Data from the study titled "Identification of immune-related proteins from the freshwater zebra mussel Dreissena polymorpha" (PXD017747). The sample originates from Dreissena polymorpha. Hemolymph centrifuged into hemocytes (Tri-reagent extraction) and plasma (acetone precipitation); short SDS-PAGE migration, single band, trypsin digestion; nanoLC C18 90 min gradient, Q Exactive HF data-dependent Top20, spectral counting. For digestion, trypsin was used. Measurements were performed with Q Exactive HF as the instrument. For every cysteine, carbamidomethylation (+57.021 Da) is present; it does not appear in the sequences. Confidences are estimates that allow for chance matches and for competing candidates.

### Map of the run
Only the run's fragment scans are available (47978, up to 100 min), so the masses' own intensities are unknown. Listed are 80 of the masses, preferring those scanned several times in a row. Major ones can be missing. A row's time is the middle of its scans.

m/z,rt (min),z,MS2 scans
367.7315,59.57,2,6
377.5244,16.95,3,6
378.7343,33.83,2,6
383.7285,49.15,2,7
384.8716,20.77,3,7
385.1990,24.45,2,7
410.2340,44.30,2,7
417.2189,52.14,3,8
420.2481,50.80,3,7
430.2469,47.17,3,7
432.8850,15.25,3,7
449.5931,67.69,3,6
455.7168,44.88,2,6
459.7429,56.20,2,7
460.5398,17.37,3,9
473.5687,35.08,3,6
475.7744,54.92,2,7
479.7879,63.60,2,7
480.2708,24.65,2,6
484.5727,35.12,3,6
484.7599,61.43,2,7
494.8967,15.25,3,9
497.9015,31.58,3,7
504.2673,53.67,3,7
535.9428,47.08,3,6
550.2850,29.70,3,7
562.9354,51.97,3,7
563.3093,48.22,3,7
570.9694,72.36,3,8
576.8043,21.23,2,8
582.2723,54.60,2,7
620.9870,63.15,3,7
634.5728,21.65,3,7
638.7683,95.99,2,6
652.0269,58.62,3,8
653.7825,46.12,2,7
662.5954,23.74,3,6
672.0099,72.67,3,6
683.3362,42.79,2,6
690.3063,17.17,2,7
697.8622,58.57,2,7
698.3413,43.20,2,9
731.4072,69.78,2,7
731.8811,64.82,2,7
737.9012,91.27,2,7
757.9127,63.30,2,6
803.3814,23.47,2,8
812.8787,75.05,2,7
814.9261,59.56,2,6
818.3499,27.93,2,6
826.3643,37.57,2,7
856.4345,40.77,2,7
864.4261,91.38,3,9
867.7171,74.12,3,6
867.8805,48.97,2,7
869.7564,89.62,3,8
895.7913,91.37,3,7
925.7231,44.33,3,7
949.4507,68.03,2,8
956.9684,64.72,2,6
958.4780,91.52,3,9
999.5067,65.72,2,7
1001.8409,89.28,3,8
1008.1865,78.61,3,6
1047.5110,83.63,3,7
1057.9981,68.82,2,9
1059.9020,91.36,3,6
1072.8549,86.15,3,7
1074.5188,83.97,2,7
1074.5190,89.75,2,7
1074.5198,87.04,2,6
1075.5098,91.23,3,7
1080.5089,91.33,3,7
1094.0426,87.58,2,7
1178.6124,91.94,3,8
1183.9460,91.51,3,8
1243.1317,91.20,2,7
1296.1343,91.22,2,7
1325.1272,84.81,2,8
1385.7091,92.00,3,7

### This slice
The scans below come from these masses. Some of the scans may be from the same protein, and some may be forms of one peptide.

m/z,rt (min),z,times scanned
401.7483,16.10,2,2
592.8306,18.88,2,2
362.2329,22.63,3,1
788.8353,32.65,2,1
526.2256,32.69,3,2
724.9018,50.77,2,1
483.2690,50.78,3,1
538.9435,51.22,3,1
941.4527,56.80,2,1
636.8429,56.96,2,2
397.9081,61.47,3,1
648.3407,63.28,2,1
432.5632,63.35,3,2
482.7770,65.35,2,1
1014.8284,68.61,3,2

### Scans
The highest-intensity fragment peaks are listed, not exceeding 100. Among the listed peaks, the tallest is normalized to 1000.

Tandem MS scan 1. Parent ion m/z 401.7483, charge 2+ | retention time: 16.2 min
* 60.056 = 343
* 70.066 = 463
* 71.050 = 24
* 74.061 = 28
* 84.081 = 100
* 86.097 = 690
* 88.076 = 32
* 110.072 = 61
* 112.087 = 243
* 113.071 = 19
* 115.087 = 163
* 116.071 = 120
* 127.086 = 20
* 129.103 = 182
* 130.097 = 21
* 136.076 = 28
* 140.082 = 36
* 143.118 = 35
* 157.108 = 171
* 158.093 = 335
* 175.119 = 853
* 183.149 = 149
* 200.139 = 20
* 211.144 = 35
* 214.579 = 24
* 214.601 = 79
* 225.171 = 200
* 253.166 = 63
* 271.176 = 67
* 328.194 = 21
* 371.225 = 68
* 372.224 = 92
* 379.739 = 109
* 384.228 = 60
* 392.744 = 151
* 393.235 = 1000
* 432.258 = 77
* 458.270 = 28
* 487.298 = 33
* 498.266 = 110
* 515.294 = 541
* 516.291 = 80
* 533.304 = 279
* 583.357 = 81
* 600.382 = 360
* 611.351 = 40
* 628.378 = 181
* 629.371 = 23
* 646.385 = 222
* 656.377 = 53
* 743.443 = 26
Identified fragments: nothing assigned
Best match: no reliable match

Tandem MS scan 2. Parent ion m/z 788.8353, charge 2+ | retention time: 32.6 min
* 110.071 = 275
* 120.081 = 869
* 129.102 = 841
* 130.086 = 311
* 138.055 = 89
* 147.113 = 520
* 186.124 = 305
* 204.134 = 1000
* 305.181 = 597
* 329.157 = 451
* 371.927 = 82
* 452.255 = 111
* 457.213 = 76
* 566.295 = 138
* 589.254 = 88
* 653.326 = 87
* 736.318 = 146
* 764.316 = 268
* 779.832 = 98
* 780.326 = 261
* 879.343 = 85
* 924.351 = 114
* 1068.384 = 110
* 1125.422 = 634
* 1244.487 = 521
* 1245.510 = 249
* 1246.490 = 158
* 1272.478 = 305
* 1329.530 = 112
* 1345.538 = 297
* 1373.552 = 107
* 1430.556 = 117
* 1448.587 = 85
Identified fragments: 147.113 -> y1; 204.134 -> y2; 305.181 -> y3; 452.255 -> y4; 566.295 -> y6; 653.326 -> y7; 329.157 -> b3; 457.213 -> b4; 764.316 -> b6; 924.351 -> b7; 1068.384 -> b9; 1125.422 -> b10; 1272.478 -> b11; 1373.552 -> b12; 1430.556 -> b13; 129.102 -> y1-18; 130.086 -> y1-17; 186.124 -> y2-18; 1345.538 -> y12-18; 736.318 -> a6; 1244.487 -> a11; 779.832 -> precursor-18^2; 780.326 -> precursor-17^2; 120.081 -> F immonium
Best match: RGDQCFCSGGFTGK (almost certain, 99%)
Protein: Uncharacterized protein (DPMN_121837, A0A9D4GQT9)

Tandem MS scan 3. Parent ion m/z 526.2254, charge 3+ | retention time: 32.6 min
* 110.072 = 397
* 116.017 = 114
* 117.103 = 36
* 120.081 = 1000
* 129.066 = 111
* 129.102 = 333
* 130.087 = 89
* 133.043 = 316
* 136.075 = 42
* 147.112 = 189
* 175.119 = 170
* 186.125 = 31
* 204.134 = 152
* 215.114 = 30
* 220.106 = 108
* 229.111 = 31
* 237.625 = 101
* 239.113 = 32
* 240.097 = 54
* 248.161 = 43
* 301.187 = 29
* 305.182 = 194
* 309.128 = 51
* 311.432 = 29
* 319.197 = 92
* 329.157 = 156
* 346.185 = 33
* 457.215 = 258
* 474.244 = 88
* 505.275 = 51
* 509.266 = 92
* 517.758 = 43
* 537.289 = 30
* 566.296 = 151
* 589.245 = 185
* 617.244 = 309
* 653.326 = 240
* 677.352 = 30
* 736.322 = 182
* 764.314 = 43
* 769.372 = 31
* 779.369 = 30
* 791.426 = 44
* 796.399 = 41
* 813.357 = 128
The same neutral mass as scan 2, at another charge and at about the same time. Recurring here: scan 2's b3, b4, b6, y1, y2, y3, y6 and y7.
Identified fragments: 147.112 -> y1; 204.134 -> y2; 305.182 -> y3; 509.266 -> y5; 566.296 -> y6; 653.326 -> y7; 813.357 -> y8; 329.157 -> b3; 457.215 -> b4; 229.111 -> b4^2; 617.244 -> b5; 309.128 -> b5^2; 764.314 -> b6; 129.102 -> y1-18; 130.087 -> y1-17; 186.125 -> y2-18; 220.106 -> b4-18^2; 736.322 -> a6; 120.081 -> F immonium; 133.043 -> C(cam) immonium
Best match: RGDQCFCSGGFTGK (almost certain, 99%)
Protein: Uncharacterized protein (DPMN_121837, A0A9D4GQT9)

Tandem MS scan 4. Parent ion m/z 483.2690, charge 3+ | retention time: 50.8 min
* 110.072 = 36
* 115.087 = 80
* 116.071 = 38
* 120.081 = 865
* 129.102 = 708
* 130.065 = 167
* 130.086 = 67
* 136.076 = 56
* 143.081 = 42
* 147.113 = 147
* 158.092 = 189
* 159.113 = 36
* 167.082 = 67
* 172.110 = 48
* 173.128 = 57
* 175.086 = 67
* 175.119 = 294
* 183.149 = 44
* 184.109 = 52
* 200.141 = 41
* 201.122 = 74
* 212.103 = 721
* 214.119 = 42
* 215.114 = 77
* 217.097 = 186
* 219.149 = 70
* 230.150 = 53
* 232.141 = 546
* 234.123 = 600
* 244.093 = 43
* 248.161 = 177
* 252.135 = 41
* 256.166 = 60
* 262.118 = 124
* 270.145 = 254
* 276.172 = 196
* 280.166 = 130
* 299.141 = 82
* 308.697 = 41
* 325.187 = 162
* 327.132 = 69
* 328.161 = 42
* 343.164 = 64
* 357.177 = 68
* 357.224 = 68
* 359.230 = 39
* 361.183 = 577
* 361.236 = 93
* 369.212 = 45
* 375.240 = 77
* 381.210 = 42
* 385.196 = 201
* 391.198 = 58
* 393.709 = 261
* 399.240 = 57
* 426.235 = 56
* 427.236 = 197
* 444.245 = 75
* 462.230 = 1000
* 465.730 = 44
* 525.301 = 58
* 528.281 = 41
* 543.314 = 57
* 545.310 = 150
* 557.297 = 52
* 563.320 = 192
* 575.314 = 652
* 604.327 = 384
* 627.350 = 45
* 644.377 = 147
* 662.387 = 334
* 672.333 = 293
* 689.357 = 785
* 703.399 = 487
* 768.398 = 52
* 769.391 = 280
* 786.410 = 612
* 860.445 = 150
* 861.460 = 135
Identified fragments: 175.119 -> y1; 232.141 -> y2; 361.183 -> y3; 462.230 -> y4; 575.314 -> y5; 689.357 -> y6; 786.410 -> y7; 393.709 -> y7^2; 276.172 -> b2; 375.240 -> b3; 563.320 -> b5; 662.387 -> b6; 158.092 -> y1-17; 215.114 -> y2-17; 672.333 -> y6-17; 768.398 -> y7-18; 769.391 -> y7-17; 385.196 -> y7-17^2; 528.281 -> y10-18^2; 357.224 -> b3-18; 545.310 -> b5-18; 644.377 -> b6-18; 173.128 -> int VT-28; 184.109 -> int PN-28; 201.122 -> int VT; 212.103 -> int PN; 325.187 -> int PNL; 426.235 -> int PNLT; 120.081 -> F immonium
Best match: FKVTSVPNLTEGR (almost certain, 99%)
Protein: Uncharacterized protein (DPMN_121837, A0A9D4GQT9)

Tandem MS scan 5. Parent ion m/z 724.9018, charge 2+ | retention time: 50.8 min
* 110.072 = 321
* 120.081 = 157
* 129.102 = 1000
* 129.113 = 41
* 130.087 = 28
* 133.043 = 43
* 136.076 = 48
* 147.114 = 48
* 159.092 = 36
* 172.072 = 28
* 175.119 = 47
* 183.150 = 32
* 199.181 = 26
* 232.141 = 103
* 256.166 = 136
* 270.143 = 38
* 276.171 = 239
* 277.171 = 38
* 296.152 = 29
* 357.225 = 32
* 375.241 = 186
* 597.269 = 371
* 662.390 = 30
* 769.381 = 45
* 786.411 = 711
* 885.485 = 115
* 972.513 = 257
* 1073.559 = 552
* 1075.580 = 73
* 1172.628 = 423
Identified fragments: 175.119 -> y1; 232.141 -> y2; 786.411 -> y7; 885.485 -> y8; 972.513 -> y9; 1073.559 -> y10; 1172.628 -> y11; 276.171 -> b2; 375.241 -> b3; 662.390 -> b6; 769.381 -> y7-17; 357.225 -> b3-18; 120.081 -> F immonium; 129.113 -> R immonium
Best match: FKVTSVPNLTEGR at M+1 (almost certain, 99%)
Protein: Uncharacterized protein (DPMN_121837, A0A9D4GQT9)

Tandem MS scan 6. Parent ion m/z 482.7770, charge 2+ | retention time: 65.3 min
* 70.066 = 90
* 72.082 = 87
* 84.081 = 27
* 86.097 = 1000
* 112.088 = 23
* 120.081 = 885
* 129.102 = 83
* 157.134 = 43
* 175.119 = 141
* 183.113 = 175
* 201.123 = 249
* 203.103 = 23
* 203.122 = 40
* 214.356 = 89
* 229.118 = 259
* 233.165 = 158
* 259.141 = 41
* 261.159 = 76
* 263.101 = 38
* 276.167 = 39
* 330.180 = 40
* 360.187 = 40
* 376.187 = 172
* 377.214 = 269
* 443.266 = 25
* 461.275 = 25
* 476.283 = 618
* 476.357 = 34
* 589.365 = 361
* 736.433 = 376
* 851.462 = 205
Identified fragments: 175.119 -> y1; 276.167 -> y2; 377.214 -> y3; 476.283 -> y4; 589.365 -> y5; 736.433 -> y6; 851.462 -> y7; 229.118 -> b2; 376.187 -> b3; 259.141 -> y2-17; 360.187 -> y3-17; 201.123 -> a2; 203.103 -> int TT; 233.165 -> int FL-28; 261.159 -> int FL; 263.101 -> int DF; 461.275 -> int FLVT; 72.082 -> V immonium; 86.097 -> L/I immonium; 112.088 -> R-17 immonium; 120.081 -> F immonium
Best match: LDFLVTTR (almost certain, 99%)
Protein: Uncharacterized protein (DPMN_121837, A0A9D4GQT9)

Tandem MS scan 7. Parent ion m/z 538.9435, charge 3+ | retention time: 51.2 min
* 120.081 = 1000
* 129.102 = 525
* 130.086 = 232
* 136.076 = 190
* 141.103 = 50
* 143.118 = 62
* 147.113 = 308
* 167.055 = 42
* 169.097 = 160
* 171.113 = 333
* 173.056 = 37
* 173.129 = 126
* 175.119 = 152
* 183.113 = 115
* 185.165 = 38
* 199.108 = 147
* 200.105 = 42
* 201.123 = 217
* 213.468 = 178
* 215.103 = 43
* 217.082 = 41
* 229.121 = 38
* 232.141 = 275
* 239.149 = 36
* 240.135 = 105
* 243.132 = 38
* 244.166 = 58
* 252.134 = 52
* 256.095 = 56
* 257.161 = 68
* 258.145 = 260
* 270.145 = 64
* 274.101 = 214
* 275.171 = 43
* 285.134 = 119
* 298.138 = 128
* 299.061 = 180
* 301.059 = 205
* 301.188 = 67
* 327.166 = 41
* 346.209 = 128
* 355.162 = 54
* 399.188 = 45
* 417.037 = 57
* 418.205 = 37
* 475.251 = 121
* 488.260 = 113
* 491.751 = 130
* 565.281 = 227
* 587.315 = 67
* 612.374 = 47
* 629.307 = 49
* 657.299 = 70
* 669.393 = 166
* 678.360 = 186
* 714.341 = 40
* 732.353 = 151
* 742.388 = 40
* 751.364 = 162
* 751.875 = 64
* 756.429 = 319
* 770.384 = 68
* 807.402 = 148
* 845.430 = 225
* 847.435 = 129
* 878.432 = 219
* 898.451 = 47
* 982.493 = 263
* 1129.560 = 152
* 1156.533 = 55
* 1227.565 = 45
Identified fragments: 147.113 -> y1; 275.171 -> y2; 346.209 -> y3; 475.251 -> y4; 732.353 -> y6; 845.430 -> y7; 982.493 -> y8; 491.751 -> y8^2; 1129.560 -> y9; 565.281 -> y9^2; 751.364 -> y13^2; 171.113 -> b2; 770.384 -> b7; 129.102 -> y1-18; 130.086 -> y1-17; 257.161 -> y2-18; 229.121 -> y4-18^2; 714.341 -> y6-18; 143.118 -> a2; 258.145 -> a3; 742.388 -> a7; 173.056 -> int GD; 173.129 -> int TV-28; 183.113 -> int TV-18; 200.105 -> int AQ; 201.123 -> int TV; 217.082 -> int DT; 256.095 -> int GDT-18; 274.101 -> int GDT; 285.134 -> int FH; 120.081 -> F immonium
Best match: IGDTVFHLQEEAQK (almost certain, 99%)
Protein: Neurexin (DPMN_039745, A0A9D4CVD1)

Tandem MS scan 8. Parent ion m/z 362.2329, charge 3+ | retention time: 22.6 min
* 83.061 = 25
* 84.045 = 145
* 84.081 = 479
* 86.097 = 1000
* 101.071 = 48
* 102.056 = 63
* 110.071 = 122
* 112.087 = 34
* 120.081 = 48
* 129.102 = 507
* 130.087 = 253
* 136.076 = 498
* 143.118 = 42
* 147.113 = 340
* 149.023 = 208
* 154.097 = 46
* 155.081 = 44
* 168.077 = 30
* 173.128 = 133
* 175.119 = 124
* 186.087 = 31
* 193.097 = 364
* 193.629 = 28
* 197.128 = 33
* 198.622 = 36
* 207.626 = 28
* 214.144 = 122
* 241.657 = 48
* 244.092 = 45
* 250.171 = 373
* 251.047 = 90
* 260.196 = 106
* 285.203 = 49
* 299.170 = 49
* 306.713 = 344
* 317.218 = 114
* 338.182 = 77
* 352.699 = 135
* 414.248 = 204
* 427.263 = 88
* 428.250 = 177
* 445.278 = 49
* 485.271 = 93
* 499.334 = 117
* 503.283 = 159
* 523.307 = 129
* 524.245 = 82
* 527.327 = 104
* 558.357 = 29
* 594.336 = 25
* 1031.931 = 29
Identified fragments: 147.113 -> y1; 260.196 -> y2; 317.218 -> y3; 445.278 -> y4; 558.357 -> y5; 285.203 -> b2; 414.248 -> b3; 207.626 -> b3^2; 527.327 -> b4; 129.102 -> y1-18; 130.087 -> y1-17; 427.263 -> y4-18; 428.250 -> y4-17; 198.622 -> b3-18^2; 499.334 -> a4; 299.170 -> int IQG; 84.045 -> E-18 immonium; 84.081 -> K-17 immonium; 86.097 -> L/I immonium; 101.071 -> Q immonium; 102.056 -> E immonium; 112.087 -> R-17 immonium
Best match: RKEIIQGLK (almost certain, 99%)
Protein: glutamine--fructose-6-phosphate transaminase (isomerizing) (DPMN_029945, A0A9D4RHL1)

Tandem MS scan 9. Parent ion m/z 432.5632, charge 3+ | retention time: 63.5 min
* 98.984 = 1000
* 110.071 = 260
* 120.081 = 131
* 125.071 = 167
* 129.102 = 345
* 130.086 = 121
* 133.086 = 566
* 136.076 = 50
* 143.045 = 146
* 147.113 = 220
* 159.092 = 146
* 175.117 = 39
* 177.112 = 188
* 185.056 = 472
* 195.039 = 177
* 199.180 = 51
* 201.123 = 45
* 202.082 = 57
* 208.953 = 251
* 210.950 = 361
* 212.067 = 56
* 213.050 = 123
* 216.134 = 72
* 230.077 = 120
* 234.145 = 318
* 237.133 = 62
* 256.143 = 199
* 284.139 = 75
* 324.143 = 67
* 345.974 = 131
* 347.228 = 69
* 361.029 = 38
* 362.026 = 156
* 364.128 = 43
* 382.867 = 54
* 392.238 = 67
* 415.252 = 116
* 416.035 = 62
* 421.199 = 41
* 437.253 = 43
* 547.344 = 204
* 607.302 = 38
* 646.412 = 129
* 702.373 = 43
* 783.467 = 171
Identified fragments: 147.113 -> y1; 234.145 -> y2; 347.228 -> y3; 547.344 -> y5; 646.412 -> y6; 783.467 -> y7; 392.238 -> y7^2; 230.077 -> b2; 129.102 -> y1-18; 130.086 -> y1-17; 216.134 -> y2-18; 212.067 -> b2-18; 213.050 -> b2-17; 202.082 -> a2; 421.199 -> int PWH; 437.253 -> int HVSL; 607.302 -> int PWHVS; 110.071 -> H immonium; 159.092 -> W immonium
Best match: DNPWHVSLISK (almost certain, 99%)
Protein: Uncharacterized protein (DPMN_121837, A0A9D4GQT9)

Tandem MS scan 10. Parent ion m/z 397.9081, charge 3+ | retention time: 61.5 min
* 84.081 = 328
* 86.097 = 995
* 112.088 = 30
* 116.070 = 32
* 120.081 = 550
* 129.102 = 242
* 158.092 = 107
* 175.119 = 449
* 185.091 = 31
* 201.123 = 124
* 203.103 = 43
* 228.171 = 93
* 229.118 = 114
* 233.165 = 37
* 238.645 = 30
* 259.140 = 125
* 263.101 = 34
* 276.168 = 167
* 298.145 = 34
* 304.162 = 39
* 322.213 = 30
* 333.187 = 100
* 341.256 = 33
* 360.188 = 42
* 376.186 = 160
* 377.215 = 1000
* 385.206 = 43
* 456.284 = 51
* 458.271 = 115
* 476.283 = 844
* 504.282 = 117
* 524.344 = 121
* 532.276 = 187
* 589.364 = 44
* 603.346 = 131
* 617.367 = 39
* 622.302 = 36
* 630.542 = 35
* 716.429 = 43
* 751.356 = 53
Against scan 6, this peptide measures about 227.16 Da heavier. Recurring here: that scan's y1, y2, y3, y4 and y5. Shifted by that mass: that scan's b2 to 456.284 (b4 here), b3 to 603.346 (b5 here).
Identified fragments: 175.119 -> y1; 276.168 -> y2; 377.215 -> y3; 476.283 -> y4; 238.645 -> y4^2; 589.364 -> y5; 228.171 -> b2; 341.256 -> b3; 456.284 -> b4; 603.346 -> b5; 716.429 -> b6; 158.092 -> y1-17; 259.140 -> y2-17; 360.188 -> y3-17; 458.271 -> y4-18; 185.091 -> int TT-18; 201.123 -> int VT; 203.103 -> int TT; 229.118 -> int LD; 263.101 -> int DF; 376.186 -> int LDF; 504.282 -> int KLDF; 84.081 -> K-17 immonium; 86.097 -> L/I immonium; 112.088 -> R-17 immonium; 120.081 -> F immonium
Best match: VKLDFLVTTR (almost certain, 98%)
Protein: Uncharacterized protein (DPMN_121837, A0A9D4GQT9)

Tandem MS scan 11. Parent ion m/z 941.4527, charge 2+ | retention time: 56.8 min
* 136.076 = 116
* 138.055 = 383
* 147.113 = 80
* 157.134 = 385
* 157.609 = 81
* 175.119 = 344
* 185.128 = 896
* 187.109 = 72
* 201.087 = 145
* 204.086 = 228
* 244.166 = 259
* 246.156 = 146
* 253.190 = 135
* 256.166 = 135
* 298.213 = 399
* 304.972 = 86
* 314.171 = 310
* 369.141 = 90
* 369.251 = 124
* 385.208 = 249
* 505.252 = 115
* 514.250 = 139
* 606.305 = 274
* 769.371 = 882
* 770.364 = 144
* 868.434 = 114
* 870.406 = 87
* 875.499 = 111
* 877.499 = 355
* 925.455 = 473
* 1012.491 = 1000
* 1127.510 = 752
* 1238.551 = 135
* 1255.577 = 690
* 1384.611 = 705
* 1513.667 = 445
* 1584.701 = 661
Identified fragments: 175.119 -> y1; 246.156 -> y2; 505.252 -> y4; 606.305 -> y5; 769.371 -> y6; 868.434 -> y7; 925.455 -> y8; 1012.491 -> y9; 1127.510 -> y10; 1255.577 -> y11; 1384.611 -> y12; 1513.667 -> y13; 1584.701 -> y14; 185.128 -> b2; 298.213 -> b3; 369.251 -> b4; 870.406 -> b8; 1238.551 -> y11-17; 157.134 -> a2; 201.087 -> int AE; 256.166 -> int AIA; 314.171 -> int IAE; 385.208 -> int AIAE; 136.076 -> Y immonium
Best match: IAIAEEQDSGVYTCVAR (almost certain, 99%)
Protein: Uncharacterized protein (DPMN_121837, A0A9D4GQT9)

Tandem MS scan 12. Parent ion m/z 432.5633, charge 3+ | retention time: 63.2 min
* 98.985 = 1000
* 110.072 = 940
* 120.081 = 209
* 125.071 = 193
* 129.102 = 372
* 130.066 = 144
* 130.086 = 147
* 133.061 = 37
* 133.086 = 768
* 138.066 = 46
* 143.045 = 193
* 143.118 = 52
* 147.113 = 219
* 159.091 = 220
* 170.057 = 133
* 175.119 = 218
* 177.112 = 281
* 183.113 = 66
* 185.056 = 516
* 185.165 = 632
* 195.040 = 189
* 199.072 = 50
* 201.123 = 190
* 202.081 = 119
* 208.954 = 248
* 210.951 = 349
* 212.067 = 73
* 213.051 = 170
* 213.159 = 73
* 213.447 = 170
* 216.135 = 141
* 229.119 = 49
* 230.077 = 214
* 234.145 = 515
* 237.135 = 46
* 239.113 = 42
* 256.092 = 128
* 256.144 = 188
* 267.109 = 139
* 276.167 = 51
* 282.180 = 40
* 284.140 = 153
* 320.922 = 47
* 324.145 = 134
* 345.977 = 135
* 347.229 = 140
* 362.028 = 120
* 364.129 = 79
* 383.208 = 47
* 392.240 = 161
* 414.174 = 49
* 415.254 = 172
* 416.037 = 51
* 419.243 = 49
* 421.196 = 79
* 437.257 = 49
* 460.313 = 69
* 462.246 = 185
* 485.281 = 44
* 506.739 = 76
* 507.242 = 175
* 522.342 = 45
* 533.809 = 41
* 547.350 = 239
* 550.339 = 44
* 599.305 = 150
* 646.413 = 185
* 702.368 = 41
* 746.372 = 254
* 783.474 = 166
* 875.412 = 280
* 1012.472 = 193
Same precursor as scan 9 and at about the same time. Recurring here: that scan's b2, y1, y2, y3, y5, y6, y7 and y7^2.
Identified fragments: 147.113 -> y1; 234.145 -> y2; 347.229 -> y3; 460.313 -> y4; 547.350 -> y5; 646.413 -> y6; 783.474 -> y7; 392.240 -> y7^2; 485.281 -> y8^2; 533.809 -> y9^2; 230.077 -> b2; 129.102 -> y1-18; 130.086 -> y1-17; 216.135 -> y2-18; 212.067 -> b2-18; 213.051 -> b2-17; 202.081 -> a2; 421.196 -> int PWH; 110.072 -> H immonium; 159.091 -> W immonium
Best match: DNPWHVSLISK (almost certain, 99%)
Protein: Uncharacterized protein (DPMN_121837, A0A9D4GQT9)

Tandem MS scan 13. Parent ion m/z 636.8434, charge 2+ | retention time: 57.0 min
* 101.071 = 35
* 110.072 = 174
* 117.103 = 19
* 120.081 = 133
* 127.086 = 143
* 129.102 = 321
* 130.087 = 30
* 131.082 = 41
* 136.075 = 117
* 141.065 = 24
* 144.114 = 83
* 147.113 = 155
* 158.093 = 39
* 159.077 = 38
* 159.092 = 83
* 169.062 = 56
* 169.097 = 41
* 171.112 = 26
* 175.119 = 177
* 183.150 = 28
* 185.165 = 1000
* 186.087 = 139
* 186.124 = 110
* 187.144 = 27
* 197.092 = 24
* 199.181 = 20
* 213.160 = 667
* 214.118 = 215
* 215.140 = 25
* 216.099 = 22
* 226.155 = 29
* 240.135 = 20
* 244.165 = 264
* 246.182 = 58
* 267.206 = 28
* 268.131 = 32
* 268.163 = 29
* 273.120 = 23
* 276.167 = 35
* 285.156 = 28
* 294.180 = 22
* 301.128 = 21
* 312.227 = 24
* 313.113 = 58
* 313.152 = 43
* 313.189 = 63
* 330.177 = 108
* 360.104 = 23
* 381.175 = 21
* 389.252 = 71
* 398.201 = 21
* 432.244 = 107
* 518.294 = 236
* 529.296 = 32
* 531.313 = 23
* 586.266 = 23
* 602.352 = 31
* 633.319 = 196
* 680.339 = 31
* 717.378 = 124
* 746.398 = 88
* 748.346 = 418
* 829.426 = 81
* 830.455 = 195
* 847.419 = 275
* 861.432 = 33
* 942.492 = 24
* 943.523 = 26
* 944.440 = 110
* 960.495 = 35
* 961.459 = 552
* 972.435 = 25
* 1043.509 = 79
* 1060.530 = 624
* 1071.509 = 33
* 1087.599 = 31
Identified fragments: 175.119 -> y1; 276.167 -> y2; 389.252 -> y3; 518.294 -> y4; 633.319 -> y5; 748.346 -> y6; 847.419 -> y7; 961.459 -> y8; 1060.530 -> y9; 213.160 -> b2; 312.227 -> b3; 158.093 -> y1-17; 944.440 -> y8-17; 1043.509 -> y9-17; 185.165 -> a2; 186.124 -> int VN-28; 187.144 -> int LT-28; 214.118 -> int VN; 215.140 -> int LT; 313.189 -> int VNV; 360.104 -> int DDE
Best match: VIVNVDDELTR (almost certain, 99%)
Protein: Neurexin (DPMN_039745, A0A9D4CVD1)

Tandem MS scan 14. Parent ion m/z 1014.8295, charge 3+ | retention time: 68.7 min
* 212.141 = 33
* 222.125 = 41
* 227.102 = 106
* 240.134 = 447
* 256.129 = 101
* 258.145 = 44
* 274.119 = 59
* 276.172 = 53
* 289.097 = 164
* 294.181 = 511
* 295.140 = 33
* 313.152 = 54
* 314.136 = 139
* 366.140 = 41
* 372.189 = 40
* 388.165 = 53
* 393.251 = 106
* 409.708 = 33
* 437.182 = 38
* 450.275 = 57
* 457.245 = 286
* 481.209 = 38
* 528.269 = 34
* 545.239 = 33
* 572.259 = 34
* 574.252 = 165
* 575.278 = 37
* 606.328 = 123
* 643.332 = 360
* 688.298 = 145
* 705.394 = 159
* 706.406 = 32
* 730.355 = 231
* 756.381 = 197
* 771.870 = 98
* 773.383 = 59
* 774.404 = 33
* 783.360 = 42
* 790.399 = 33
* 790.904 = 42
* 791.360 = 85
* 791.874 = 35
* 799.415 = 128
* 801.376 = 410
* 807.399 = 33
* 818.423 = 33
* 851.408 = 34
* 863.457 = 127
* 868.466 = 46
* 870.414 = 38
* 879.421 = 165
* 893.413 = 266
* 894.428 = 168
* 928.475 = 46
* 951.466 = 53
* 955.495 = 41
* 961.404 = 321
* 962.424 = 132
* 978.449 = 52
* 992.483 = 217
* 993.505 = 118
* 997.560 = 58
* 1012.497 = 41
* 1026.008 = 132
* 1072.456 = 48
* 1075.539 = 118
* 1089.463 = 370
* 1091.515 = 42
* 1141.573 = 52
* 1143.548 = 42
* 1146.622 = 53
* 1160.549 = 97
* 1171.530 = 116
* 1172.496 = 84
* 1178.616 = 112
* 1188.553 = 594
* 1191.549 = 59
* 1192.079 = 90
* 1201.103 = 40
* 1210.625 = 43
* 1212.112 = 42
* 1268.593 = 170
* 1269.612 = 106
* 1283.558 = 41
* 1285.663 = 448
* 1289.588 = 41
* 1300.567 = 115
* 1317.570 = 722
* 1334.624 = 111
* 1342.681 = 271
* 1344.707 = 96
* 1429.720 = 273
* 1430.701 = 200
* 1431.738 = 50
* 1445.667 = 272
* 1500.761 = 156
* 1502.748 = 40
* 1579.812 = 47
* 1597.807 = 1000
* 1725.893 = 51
Identified fragments: 294.181 -> y2; 457.245 -> y3; 643.332 -> y4; 730.355 -> y5; 893.413 -> y6; 992.483 -> y7; 1285.663 -> y10; 1342.681 -> y11; 1429.720 -> y12; 1500.761 -> y13; 1597.807 -> y14; 799.415 -> y14^2; 1725.893 -> y15; 863.457 -> y15^2; 372.189 -> b4; 574.252 -> b6; 688.298 -> b7; 801.376 -> b8; 961.404 -> b9; 481.209 -> b9^2; 1089.463 -> b10; 545.239 -> b10^2; 1188.553 -> b11; 1317.570 -> b12; 1445.667 -> b13; 771.870 -> b14^2; 879.421 -> b17^2; 1026.008 -> b20^2; 1075.539 -> b21^2; 276.172 -> y2-18; 1579.812 -> y14-18; 790.399 -> y14-18^2; 790.904 -> y14-17^2; 783.360 -> b8-18; 1072.456 -> b10-17; 1300.567 -> b12-17; 870.414 -> b17-18^2; 1192.079 -> b23-17^2; 773.383 -> a8; 1289.588 -> a12; 240.134 -> int EK-18; 256.129 -> int PAS; 258.145 -> int EK; 274.119 -> int SW; 289.097 -> int CQ; 313.152 -> int PASG; 388.165 -> int NLC; 393.251 -> int PPVV; 437.182 -> int YSW
Best match: KGGESDNLCQVEKPASGPPVVYSWYFK (almost certain, 99%)
Protein: Uncharacterized protein (DPMN_121837, A0A9D4GQT9)

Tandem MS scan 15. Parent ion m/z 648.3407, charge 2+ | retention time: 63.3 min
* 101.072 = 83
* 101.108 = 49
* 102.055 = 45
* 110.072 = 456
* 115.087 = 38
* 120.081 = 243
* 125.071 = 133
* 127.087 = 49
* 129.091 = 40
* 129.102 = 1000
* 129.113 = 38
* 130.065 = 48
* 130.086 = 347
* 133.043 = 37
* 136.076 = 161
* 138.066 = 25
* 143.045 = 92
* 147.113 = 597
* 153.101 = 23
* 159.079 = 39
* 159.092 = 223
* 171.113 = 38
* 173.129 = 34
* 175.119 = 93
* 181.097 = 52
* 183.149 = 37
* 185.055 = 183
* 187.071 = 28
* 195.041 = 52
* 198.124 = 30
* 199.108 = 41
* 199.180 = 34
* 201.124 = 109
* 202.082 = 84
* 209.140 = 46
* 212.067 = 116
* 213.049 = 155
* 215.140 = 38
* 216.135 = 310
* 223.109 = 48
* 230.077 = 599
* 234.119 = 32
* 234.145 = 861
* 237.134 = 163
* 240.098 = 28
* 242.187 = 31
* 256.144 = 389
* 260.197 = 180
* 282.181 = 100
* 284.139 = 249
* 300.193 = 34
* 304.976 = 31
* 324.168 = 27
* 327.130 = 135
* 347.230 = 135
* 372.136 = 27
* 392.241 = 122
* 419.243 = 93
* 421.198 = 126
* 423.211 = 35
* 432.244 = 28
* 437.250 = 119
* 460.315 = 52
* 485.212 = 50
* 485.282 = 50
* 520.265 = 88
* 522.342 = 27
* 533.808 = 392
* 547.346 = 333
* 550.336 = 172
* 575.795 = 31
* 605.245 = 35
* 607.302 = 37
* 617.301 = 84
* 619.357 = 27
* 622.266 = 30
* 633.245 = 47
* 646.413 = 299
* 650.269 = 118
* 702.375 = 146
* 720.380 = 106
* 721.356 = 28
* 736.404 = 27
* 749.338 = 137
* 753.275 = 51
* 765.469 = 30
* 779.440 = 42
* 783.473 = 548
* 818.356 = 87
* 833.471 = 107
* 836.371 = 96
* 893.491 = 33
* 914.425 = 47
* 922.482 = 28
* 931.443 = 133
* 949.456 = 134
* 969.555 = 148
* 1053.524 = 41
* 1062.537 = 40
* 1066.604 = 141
Same neutral mass as scan 9, at another charge and at about the same time. Shared peaks include scan 9's b2, y1, y2, y3, y5, y6, y7 and y7^2.
Identified fragments: 147.113 -> y1; 234.145 -> y2; 347.230 -> y3; 460.315 -> y4; 547.346 -> y5; 646.413 -> y6; 783.473 -> y7; 392.241 -> y7^2; 969.555 -> y8; 485.282 -> y8^2; 1066.604 -> y9; 533.808 -> y9^2; 230.077 -> b2; 327.130 -> b3; 650.269 -> b5; 749.338 -> b6; 836.371 -> b7; 949.456 -> b8; 1062.537 -> b9; 129.102 -> y1-18; 130.086 -> y1-17; 216.135 -> y2-18; 765.469 -> y7-18; 212.067 -> b2-18; 213.049 -> b2-17; 633.245 -> b5-17; 818.356 -> b7-18; 931.443 -> b8-18; 202.082 -> a2; 173.129 -> int SL-28; 201.124 -> int SL; 209.140 -> int HV-28; 237.134 -> int HV; 256.144 -> int PW-28; 282.181 -> int VSL-18; 284.139 -> int PW; 300.193 -> int VSL; 324.168 -> int HVS; 421.198 -> int PWH; 423.211 -> int WHV; 437.250 -> int HVSL; 520.265 -> int PWHV; 607.302 -> int PWHVS; 720.380 -> int PWHVSL; 101.108 -> K immonium; 110.072 -> H immonium; 159.092 -> W immonium
Best match: DNPWHVSLISK (almost certain, 99%)
Protein: Uncharacterized protein (DPMN_121837, A0A9D4GQT9)

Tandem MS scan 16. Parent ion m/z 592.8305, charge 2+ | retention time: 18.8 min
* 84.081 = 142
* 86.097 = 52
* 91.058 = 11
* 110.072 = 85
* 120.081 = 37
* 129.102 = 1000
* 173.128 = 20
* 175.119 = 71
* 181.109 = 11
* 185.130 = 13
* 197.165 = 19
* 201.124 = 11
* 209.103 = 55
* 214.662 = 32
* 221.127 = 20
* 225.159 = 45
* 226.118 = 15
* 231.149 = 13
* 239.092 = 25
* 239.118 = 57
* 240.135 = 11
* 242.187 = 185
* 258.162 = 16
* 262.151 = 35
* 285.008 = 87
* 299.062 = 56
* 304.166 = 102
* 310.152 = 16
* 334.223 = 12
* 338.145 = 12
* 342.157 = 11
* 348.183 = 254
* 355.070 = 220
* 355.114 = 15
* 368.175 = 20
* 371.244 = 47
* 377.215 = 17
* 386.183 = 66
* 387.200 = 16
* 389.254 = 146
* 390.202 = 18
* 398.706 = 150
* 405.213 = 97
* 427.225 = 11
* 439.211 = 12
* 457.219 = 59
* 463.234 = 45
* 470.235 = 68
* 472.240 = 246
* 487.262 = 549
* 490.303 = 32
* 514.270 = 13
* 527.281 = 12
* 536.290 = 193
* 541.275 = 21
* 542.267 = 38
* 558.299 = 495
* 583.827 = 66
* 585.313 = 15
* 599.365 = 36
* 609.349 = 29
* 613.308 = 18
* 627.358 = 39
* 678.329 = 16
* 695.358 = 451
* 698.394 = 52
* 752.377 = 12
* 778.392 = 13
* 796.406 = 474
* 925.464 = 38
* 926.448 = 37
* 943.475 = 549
Identified fragments: 175.119 -> y1; 262.151 -> y2; 487.262 -> y4; 558.299 -> y5; 695.358 -> y6; 348.183 -> y6^2; 796.406 -> y7; 398.706 -> y7^2; 943.475 -> y8; 472.240 -> y8^2; 536.290 -> y9^2; 242.187 -> b2; 389.254 -> b3; 490.303 -> b4; 627.358 -> b5; 698.394 -> b6; 470.235 -> y4-17; 541.275 -> y5-17; 678.329 -> y6-17; 778.392 -> y7-18; 925.464 -> y8-18; 926.448 -> y8-17; 463.234 -> y8-18^2; 527.281 -> y9-18^2; 225.159 -> b2-17; 371.244 -> b3-18; 609.349 -> b5-18; 599.365 -> a5; 583.827 -> precursor-18^2; 181.109 -> int HA-28; 209.103 -> int HA; 226.118 -> int PQ; 310.152 -> int THA; 368.175 -> int FTH-18; 377.215 -> int KFT; 386.183 -> int FTH; 457.219 -> int FTHA; 84.081 -> K-17 immonium; 86.097 -> L/I immonium; 110.072 -> H immonium; 120.081 -> F immonium
Best match: LKFTHAPQSR (almost certain, 99%)
Protein: Uncharacterized protein (DPMN_121837, A0A9D4GQT9)

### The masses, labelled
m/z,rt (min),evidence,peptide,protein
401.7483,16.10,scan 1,unlabelled,-
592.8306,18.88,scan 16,LKFTHAPQSR,Uncharacterized protein (A0A9D4GQT9)
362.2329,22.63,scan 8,RKEIIQGLK,glutamine--fructose-6-phosphate transaminase (isomerizing) (A0A9D4RHL1)
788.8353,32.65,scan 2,RGDQCFCSGGFTGK,Uncharacterized protein (A0A9D4GQT9)
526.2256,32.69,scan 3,RGDQCFCSGGFTGK,Uncharacterized protein (A0A9D4GQT9)
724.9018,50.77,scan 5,FKVTSVPNLTEGR at M+1,Uncharacterized protein (A0A9D4GQT9)
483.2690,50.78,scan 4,FKVTSVPNLTEGR,Uncharacterized protein (A0A9D4GQT9)
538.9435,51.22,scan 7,IGDTVFHLQEEAQK,Neurexin (A0A9D4CVD1)
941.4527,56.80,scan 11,IAIAEEQDSGVYTCVAR,Uncharacterized protein (A0A9D4GQT9)
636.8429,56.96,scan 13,VIVNVDDELTR,Neurexin (A0A9D4CVD1)
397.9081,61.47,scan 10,VKLDFLVTTR,Uncharacterized protein (A0A9D4GQT9)
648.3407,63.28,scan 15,DNPWHVSLISK,Uncharacterized protein (A0A9D4GQT9)
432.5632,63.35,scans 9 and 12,DNPWHVSLISK,Uncharacterized protein (A0A9D4GQT9)
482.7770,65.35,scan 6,LDFLVTTR,Uncharacterized protein (A0A9D4GQT9)
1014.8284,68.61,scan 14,KGGESDNLCQVEKPASGPPVVYSWYFK,Uncharacterized protein (A0A9D4GQT9)

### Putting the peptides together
- Scans 2, 3, 4, 5, 6, 9, 10, 11, 12, 14, 15 and 16: 8 peptides of Uncharacterized protein (DPMN_121837, A0A9D4GQT9). These scans cover residues 81-93, 274-287, 404-420, 668-677, 890-899, 903-929 and 1111-1121 of its 1121 residues.
- Scans 7 and 13: 2 peptides of Neurexin (DPMN_039745, A0A9D4CVD1). These scans cover residues 375-385 and 446-459 of its 1164 residues.